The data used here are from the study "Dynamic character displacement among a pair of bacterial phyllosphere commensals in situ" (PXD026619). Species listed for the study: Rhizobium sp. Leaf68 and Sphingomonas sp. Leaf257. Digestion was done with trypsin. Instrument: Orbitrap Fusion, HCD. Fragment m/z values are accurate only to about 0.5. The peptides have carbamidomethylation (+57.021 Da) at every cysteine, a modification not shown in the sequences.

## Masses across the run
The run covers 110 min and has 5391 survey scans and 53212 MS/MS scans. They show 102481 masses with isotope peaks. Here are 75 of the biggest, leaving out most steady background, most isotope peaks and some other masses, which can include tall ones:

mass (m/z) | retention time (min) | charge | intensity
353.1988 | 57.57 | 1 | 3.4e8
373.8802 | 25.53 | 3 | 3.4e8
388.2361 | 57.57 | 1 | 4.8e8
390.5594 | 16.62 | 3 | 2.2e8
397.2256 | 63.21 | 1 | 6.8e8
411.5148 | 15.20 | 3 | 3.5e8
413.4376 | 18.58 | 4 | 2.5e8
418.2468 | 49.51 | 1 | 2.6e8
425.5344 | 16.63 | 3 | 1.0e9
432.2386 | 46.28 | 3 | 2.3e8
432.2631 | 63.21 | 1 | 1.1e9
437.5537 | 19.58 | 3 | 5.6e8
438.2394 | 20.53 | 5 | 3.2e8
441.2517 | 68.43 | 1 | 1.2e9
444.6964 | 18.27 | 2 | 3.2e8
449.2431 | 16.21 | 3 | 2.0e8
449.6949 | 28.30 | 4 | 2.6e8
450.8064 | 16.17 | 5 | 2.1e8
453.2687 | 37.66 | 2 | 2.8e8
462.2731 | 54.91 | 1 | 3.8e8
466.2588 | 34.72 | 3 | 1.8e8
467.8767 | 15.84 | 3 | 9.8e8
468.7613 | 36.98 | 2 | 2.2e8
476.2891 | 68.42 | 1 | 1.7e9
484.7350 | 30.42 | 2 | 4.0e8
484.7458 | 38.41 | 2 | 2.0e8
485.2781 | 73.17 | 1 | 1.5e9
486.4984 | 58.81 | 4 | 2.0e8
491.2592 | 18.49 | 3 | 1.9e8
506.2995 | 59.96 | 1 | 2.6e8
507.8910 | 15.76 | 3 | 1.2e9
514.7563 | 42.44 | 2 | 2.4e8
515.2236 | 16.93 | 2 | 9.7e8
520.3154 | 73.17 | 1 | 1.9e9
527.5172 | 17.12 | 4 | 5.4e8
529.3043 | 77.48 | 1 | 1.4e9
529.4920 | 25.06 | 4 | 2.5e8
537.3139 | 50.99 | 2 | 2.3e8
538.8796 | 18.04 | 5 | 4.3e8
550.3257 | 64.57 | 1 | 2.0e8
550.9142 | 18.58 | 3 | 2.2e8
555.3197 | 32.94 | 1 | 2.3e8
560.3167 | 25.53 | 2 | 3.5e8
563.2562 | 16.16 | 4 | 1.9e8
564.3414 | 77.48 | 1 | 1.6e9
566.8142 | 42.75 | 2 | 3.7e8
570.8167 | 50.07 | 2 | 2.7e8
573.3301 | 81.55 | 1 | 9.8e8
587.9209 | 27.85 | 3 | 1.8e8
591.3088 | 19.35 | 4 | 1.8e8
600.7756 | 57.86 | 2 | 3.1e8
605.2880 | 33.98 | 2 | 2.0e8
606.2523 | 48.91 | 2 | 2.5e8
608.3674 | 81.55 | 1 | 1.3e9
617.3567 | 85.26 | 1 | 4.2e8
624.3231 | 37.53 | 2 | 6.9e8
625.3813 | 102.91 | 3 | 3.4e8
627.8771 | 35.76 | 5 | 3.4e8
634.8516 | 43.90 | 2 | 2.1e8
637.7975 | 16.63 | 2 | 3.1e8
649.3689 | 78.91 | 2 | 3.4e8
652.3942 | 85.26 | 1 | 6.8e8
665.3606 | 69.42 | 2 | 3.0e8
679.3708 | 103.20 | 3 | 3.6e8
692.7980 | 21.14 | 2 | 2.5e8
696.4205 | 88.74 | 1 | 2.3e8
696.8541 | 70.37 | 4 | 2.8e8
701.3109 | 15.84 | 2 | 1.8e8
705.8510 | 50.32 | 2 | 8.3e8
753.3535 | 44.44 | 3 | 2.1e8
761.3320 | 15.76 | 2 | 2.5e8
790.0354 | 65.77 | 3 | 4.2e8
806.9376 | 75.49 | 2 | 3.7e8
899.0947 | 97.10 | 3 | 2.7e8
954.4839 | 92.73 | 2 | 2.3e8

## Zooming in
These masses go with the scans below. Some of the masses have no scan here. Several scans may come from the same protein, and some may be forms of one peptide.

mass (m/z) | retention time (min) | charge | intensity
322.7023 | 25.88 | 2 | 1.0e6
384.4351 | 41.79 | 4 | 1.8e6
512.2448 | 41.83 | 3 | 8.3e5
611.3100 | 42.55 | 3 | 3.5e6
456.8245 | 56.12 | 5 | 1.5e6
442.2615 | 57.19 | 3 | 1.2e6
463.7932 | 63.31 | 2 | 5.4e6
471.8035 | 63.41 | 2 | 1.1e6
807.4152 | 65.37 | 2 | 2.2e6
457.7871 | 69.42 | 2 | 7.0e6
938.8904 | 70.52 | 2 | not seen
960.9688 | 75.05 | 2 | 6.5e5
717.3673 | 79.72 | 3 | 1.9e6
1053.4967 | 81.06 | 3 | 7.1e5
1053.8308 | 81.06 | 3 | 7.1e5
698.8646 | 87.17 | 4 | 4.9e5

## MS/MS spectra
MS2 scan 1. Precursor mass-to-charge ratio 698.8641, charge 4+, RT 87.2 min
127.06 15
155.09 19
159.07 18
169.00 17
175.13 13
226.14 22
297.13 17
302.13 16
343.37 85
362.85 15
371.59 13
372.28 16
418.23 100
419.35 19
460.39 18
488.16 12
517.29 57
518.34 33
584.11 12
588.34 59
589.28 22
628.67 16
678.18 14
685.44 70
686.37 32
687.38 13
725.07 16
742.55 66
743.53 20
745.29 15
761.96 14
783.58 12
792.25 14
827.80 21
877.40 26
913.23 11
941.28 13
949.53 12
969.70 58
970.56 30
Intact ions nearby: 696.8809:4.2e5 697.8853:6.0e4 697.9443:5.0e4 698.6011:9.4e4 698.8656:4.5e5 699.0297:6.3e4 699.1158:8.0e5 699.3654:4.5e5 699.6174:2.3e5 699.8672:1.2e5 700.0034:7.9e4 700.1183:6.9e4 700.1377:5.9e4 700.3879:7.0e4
Best match: MGLWDAAMIKDNHVAVAGGIGPAVTAAR
Confidence in the match: 0.99
Matched peaks: 159.07: imm(W); 175.13: y1; 302.13: b3; 343.37: y7(2+); 418.23: y4; 419.35: y4 M+1; 488.16: b4; 517.29: y5; 588.34: y6; 589.28: y6 M+1; 685.44: y7; 686.37: y7 M+1; 742.55: y8 or b13(2+); 745.29: b7; 827.80: b15(2+); 877.40: b16(2+); 941.28: b18(2+); 969.70: b19(2+)

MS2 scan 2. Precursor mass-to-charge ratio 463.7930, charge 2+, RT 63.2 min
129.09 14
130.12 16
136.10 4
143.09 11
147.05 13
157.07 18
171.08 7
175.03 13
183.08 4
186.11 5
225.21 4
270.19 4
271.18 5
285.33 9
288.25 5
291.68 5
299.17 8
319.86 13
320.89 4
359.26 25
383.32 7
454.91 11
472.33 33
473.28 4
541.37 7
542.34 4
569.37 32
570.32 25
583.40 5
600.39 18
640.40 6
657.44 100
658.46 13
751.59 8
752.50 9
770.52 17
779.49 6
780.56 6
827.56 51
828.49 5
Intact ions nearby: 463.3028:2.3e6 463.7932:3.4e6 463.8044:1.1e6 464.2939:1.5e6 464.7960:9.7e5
Best match: VGLGQLALR
Confidence in the match: 0.99
Matched peaks: 129.09: a2; 157.07: b2; 175.03: y1; 271.18: y2-17; 288.25: y2; 299.17: a4; 359.26: y3; 454.91: prec-18(2+); 472.33: y4; 473.28: y4 M+1; 583.40: y5-17; 600.39: y5; 640.40: y6-17; 657.44: y6; 658.46: y6 M+1; 752.50: b8; 770.52: y7; 827.56: y8; 828.49: y8 M+1

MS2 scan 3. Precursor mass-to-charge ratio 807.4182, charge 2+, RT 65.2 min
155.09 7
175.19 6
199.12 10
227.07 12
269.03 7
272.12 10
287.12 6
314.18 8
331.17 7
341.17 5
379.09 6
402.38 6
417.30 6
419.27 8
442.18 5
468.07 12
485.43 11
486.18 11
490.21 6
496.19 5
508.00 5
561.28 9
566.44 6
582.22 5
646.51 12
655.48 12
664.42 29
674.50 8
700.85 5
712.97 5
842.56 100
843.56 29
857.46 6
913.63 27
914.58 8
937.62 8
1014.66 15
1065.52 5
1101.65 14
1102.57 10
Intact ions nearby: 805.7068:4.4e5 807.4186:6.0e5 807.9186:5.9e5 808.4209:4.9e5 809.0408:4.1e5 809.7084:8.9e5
Best match: ATNPESTAPALAAFPR
Confidence in the match: 0.99
Matched peaks: 155.09: b2-18; 175.19: y1; 269.03: b3-18; 272.12: y2; 287.12: b3; 402.38: y3-17; 419.27: y3; 485.43: a5; 490.21: y4; 496.19: b5-17; 508.00: y10(2+); 561.28: y5; 582.22: b6-18; 655.48: y13-18(2+); 664.42: y13(2+); 674.50: y6; 842.56: y8; 843.56: y8 M+1; 913.63: y9; 914.58: y9 M+1; 1014.66: y10; 1101.65: y11; 1102.57: y11 M+1

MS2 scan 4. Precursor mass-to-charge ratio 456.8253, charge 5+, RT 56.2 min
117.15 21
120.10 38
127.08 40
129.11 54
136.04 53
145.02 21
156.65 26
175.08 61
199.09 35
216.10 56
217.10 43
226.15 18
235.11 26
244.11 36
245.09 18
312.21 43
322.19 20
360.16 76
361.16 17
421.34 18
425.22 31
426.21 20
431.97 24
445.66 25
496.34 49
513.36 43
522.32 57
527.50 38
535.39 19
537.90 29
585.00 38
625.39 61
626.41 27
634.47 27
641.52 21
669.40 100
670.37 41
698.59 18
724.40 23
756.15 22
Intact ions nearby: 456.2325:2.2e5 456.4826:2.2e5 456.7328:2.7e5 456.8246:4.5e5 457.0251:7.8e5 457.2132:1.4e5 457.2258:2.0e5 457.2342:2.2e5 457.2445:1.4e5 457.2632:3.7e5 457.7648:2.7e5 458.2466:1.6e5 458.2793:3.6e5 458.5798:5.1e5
Best match: SGPFDPKQFHDHYVEALHR
Confidence in the match: 0.90
Matched peaks: 117.15: a2; 120.10: imm(F); 127.08: b2-18; 136.04: imm(Y); 145.02: b2; 156.65: y2(2+); 175.08: y1; 312.21: y2; 425.22: y3; 496.34: y4; 625.39: y5; 626.41: y5 M+1; 724.40: y6

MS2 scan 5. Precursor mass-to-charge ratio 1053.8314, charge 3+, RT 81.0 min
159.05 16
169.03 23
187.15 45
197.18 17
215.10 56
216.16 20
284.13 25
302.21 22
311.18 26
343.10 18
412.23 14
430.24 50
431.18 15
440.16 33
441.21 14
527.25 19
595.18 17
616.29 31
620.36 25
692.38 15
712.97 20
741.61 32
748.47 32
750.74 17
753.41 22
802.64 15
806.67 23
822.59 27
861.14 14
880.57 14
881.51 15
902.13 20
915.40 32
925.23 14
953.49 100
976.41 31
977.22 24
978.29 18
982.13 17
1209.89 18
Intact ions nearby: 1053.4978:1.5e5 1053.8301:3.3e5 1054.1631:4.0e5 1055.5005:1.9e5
Best match: TLSPVNEPNTNYWFAANTQEGAHWSPAR with an M+1 precursor
Confidence in the match: 0.85
Not ruled out: something unlisted - 0.15
Matched peaks: 159.05: imm(W); 187.15: a2; 197.18: b2-18; 215.10: b2; 284.13: b3-18; 302.21: b3; 343.10: y3; 412.23: y4-18; 430.24: y4; 431.18: y4 M+1; 527.25: b10(2+); 616.29: y5; 620.36: y11(2+); 712.97: y13(2+); 748.47: y14(2+); 753.41: y6; 806.67: y21(3+); 881.51: y8; 915.40: y16(2+); 953.49: y25(3+); 982.13: y26(3+); 1209.89: y21(2+)

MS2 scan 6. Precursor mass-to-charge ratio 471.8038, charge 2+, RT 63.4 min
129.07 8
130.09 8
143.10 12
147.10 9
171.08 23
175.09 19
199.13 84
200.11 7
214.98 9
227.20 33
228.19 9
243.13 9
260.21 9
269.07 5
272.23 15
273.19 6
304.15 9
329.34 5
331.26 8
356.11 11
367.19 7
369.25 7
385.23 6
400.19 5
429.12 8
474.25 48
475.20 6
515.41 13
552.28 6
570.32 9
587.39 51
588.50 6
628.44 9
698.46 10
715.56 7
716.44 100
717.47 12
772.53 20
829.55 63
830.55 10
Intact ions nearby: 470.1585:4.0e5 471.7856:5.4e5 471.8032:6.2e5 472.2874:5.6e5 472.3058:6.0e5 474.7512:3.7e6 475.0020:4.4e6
Best match: LGGSLALAIK
Confidence in the match: 0.50
Not ruled out: LGGSLAIALK - 0.50
These differ only by I and L, which have the same mass.
Matched peaks (best match): 129.07: y1-18; 130.09: y1-17; 143.10: a2; 147.10: y1; 171.08: b2; 228.19: b3; 243.13: y2-17; 260.21: y2; 331.26: y3; 400.19: a5; 515.41: y5; 628.44: y6; 698.46: y7-17; 715.56: y7; 772.53: y8; 829.55: y9; 830.55: y9 M+1

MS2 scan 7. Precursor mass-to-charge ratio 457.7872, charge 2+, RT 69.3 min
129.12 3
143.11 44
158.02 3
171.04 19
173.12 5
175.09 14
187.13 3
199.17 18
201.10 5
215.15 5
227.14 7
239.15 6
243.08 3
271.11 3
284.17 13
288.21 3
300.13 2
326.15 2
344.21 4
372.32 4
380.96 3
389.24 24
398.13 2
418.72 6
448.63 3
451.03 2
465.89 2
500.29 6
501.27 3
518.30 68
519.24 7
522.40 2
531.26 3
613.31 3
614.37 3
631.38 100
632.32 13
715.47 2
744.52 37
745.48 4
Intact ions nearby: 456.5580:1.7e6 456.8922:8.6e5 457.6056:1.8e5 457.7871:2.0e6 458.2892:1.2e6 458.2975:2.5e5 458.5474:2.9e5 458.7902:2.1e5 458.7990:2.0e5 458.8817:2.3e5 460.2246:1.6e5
Best match: GLILETLR
Confidence in the match: 0.99
Matched peaks: 143.11: a2; 158.02: y1-17; 171.04: b2; 175.09: y1; 271.11: y2-17; 284.17: b3; 288.21: y2; 389.24: y3; 500.29: y4-18; 518.30: y4; 519.24: y4 M+1; 613.31: y5-18; 614.37: y5-17; 631.38: y5; 632.32: y5 M+1; 744.52: y6; 745.48: y6 M+1

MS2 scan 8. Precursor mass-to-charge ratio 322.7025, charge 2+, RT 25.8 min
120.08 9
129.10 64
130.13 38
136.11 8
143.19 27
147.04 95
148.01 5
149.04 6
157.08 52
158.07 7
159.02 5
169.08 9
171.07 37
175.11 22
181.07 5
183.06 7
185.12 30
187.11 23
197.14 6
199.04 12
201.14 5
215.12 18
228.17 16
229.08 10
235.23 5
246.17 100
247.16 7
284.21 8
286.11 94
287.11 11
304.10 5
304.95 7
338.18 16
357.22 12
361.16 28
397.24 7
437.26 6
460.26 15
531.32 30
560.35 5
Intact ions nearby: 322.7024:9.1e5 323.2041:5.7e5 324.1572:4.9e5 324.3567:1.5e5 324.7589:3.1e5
Best match: unassigned

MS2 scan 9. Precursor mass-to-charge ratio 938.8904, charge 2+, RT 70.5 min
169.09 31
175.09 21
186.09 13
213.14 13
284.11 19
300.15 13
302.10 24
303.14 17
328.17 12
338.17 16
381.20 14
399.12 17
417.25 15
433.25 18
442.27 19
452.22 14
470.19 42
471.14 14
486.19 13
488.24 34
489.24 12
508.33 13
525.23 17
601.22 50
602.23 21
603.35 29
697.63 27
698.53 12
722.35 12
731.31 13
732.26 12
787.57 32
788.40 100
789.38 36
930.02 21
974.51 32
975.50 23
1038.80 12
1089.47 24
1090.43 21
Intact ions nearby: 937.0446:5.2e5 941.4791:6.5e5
Best match: ADDPAMWDWGQDANQR with an M+1 precursor
Confidence in the match: 0.95
Matched peaks: 169.09: b2-18; 175.09: y1; 284.11: b3-18; 302.10: b3; 303.14: y2; 381.20: b4-18; 399.12: b4; 417.25: y3; 442.27: a5; 452.22: b5-18; 470.19: b5; 471.14: b5 M+1; 488.24: y4; 489.24: y4 M+1; 601.22: b6; 602.23: b6 M+1; 603.35: y5; 731.31: y6; 788.40: y7; 789.38: y7 M+1; 974.51: y8; 975.50: y8 M+1; 1089.47: y9; 1090.43: y9 M+1

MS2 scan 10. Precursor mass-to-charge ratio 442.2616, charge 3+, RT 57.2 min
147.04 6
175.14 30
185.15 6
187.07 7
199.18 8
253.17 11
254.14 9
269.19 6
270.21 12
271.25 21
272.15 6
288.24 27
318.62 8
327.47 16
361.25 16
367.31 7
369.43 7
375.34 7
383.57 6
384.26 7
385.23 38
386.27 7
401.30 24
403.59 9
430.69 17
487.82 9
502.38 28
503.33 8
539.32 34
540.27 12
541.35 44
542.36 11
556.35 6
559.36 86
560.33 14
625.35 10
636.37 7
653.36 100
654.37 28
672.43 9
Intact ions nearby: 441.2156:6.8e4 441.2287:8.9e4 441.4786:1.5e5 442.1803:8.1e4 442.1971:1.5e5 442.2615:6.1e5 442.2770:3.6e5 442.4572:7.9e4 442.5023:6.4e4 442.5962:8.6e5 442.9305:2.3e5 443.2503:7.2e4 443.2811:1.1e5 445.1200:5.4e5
Best match: LRDPGNLGTILR
Confidence in the match: 0.99
Matched peaks: 175.14: y1; 253.17: b2-17; 270.21: b2 or y2-18; 288.24: y2; 327.47: b6(2+); 367.31: b3-18; 385.23: b3; 386.27: b3 M+1; 401.30: y3; 502.38: y4; 503.33: y4 M+1; 539.32: b5; 540.27: b5 M+1; 541.35: y5-18; 559.36: y5; 560.33: y5 M+1; 636.37: b6-17; 653.36: b6; 654.37: b6 M+1; 672.43: y6

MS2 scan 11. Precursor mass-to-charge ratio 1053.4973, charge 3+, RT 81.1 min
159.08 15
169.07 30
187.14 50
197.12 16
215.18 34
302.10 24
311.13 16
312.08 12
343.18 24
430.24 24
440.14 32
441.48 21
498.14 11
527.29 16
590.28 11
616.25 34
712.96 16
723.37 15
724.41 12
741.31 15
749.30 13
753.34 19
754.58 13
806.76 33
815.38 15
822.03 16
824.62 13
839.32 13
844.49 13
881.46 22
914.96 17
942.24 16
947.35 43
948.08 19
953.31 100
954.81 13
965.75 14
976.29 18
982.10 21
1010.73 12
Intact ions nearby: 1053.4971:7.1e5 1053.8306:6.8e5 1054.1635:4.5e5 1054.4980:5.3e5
Best match: TLSPVNEPNTNYWFAANTQEGAHWSPAR
Confidence in the match: 0.99
Matched peaks: 159.08: imm(W); 187.14: a2; 197.12: b2-18; 215.18: b2; 302.10: b3; 343.18: y3; 430.24: y4; 441.48: y8(2+); 498.14: b5; 527.29: b10(2+); 616.25: y5; 712.96: y13(2+); 723.37: b7-18; 741.31: b7; 753.34: y6; 806.76: y21(3+); 822.03: y15(2+); 881.46: y8; 914.96: y16(2+); 953.31: y25(3+); 982.10: y26(3+)

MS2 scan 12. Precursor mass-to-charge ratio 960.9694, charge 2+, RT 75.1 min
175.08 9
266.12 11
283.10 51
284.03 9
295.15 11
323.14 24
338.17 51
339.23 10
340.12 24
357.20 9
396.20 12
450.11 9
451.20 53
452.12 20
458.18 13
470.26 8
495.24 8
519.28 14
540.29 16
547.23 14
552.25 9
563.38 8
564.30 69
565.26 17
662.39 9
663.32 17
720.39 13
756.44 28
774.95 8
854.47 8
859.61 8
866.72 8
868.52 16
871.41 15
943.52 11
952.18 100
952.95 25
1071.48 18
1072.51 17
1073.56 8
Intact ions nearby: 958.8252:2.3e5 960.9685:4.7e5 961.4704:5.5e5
Best match: QGPGQLVGLSLDTDSDYR
Confidence in the match: 0.99
Matched peaks: 175.08: y1; 266.12: b3-17; 283.10: b3; 323.14: b4-17; 338.17: y2; 340.12: b4; 450.11: b5-18; 451.20: b5-17; 452.12: b5-17 M+1; 540.29: y4; 563.38: b6-18; 564.30: b6-17; 565.26: b6-17 M+1; 662.39: b7-18; 663.32: b7-17; 720.39: b8-17; 756.44: y6; 859.61: y16-18(2+); 868.52: y16(2+); 871.41: y7; 952.18: prec-18(2+); 1071.48: y9

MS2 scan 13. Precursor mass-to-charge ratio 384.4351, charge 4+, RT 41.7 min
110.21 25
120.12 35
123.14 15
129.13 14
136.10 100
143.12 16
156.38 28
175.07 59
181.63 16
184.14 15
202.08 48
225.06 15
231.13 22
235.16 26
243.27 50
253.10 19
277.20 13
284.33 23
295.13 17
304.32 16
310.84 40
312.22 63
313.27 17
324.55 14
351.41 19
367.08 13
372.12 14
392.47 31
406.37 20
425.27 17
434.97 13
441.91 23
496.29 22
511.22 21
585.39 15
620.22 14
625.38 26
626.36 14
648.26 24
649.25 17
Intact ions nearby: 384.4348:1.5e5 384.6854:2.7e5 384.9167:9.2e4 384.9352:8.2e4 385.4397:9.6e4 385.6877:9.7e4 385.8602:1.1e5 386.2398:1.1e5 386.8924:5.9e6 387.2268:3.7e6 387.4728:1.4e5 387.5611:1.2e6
Relative to scan 4, the neutral mass is about 745.38 Da lighter. Recurring here: that scan's y1, y2, y3, y4 and y5.
Best match: (pyro)-QFHDHYVEALHR
Confidence in the match: 0.99
Matched peaks: 110.21: imm(H); 120.12: imm(F); 136.10: imm(Y); 175.07: y1; 231.13: a2; 295.13: y2-17; 312.22: y2; 406.37: b6(2+); 425.27: y3; 496.29: y4; 511.22: b4; 620.22: a5; 625.38: y5; 626.36: y5 M+1; 648.26: b5

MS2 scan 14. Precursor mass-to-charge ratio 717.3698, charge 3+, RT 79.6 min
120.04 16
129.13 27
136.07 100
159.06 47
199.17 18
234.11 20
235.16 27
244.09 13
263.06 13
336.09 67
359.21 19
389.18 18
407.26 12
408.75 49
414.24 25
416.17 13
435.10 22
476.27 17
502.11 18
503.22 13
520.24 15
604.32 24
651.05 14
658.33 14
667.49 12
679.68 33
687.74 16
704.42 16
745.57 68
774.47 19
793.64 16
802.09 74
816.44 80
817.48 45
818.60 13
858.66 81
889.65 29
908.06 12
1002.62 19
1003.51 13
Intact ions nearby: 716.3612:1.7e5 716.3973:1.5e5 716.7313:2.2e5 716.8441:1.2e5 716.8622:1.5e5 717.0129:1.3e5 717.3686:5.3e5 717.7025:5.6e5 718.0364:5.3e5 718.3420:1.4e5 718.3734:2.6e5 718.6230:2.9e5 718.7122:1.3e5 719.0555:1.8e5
Best match: GDYVLLDQDEIDAVKLESK
Confidence in the match: 0.99
Matched peaks: 129.13: y1-18; 136.07: imm(Y); 234.11: y2; 336.09: b3; 435.10: b4; 476.27: y4; 502.11: y9(2+); 520.24: a5; 604.32: y5; 687.74: y12(2+); 745.57: y13(2+); 774.47: y7; 802.09: y14(2+); 858.66: y15(2+); 908.06: y16(2+); 1002.62: y9 or b18(2+)

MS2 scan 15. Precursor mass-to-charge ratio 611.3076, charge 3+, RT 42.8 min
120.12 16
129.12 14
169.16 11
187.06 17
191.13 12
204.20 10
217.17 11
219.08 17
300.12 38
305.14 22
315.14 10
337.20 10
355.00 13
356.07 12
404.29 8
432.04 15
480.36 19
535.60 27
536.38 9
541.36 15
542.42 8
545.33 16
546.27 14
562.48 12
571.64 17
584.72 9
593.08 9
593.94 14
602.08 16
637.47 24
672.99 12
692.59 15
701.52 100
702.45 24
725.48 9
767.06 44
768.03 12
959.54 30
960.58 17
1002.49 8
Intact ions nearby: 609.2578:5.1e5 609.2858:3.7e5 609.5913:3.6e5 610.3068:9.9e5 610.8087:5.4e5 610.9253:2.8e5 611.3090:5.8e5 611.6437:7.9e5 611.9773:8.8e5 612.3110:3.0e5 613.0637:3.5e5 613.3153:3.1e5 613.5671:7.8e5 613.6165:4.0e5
Best match: ADLMGAADQPHAIHVTGK
Confidence in the match: 0.99
Matched peaks: 129.12: y1-18; 187.06: b2; 204.20: y2; 300.12: b3; 305.14: y3; 404.29: y4; 480.36: y9(2+); 541.36: y5; 545.33: b11-18(2+); 602.08: y11(2+); 637.47: y12(2+) or b13-18(2+); 672.99: y13(2+); 701.52: y14(2+); 725.48: y7; 767.06: y15(2+); 959.54: y9; 960.58: y9 M+1

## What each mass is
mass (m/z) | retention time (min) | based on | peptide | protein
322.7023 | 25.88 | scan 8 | unknown | -
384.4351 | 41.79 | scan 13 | (pyro)-QFHDHYVEALHR | Non-homologous end joining protein Ku (A0ABU5LUV9)
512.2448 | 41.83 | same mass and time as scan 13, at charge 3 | (pyro)-QFHDHYVEALHR | Non-homologous end joining protein Ku (A0ABU5LUV9)
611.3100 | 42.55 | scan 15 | ADLMGAADQPHAIHVTGK | Glycosyl hydrolase (A0ABU5LRD4)
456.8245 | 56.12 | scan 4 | SGPFDPKQFHDHYVEALHR | Non-homologous end joining protein Ku (A0ABU5LUV9)
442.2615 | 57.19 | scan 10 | LRDPGNLGTILR | RNA methyltransferase (A0A7Y7QU49)
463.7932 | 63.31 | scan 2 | VGLGQLALR | Non-homologous end joining protein Ku (A0ABU5LUV9)
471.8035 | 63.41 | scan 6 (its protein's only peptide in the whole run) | LGGSLALAIK (I or L uncertain) | folP (rests on one peptide)
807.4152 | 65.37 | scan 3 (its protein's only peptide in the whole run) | ATNPESTAPALAAFPR | murD (rests on one peptide)
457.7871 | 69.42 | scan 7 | GLILETLR | Non-homologous end joining protein Ku (A0ABU5LUV9)
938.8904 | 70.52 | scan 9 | ADDPAMWDWGQDANQR with an M+1 precursor | Glycosyl hydrolase (A0ABU5LRD4)
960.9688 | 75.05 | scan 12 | QGPGQLVGLSLDTDSDYR | RNA methyltransferase (A0A7Y7QU49)
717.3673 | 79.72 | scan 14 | GDYVLLDQDEIDAVKLESK | Non-homologous end joining protein Ku (A0ABU5LUV9)
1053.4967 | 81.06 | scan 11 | TLSPVNEPNTNYWFAANTQEGAHWSPAR | Glycosyl hydrolase (A0ABU5LRD4)
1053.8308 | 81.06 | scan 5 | TLSPVNEPNTNYWFAANTQEGAHWSPAR with an M+1 precursor | Glycosyl hydrolase (A0ABU5LRD4)
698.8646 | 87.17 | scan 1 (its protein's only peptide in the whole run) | MGLWDAAMIKDNHVAVAGGIGPAVTAAR | nadC (rests on one peptide)

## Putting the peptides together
- Scans 2, 4, 7, 13 and 14: 5 peptides of Non-homologous end joining protein Ku (ku, A0ABU5LUV9, Sphingomonas sanguinis). These scans cover residues 71-89, 138-146, 160-167 and 203-221 of its 295 residues.
- Scans 5, 9, 11 and 15: 3 peptides of Glycosyl hydrolase (N4G62_10705, A0ABU5LRD4, Sphingomonas sanguinis). These scans cover residues 134-149, 221-248 and 388-405 of its 496 residues.
- Scans 10 and 12: 2 peptides of RNA methyltransferase (HKX05_06385, A0A7Y7QU49, Sphingomonas sanguinis). These scans cover residues 126-137 and 188-205 of its 270 residues.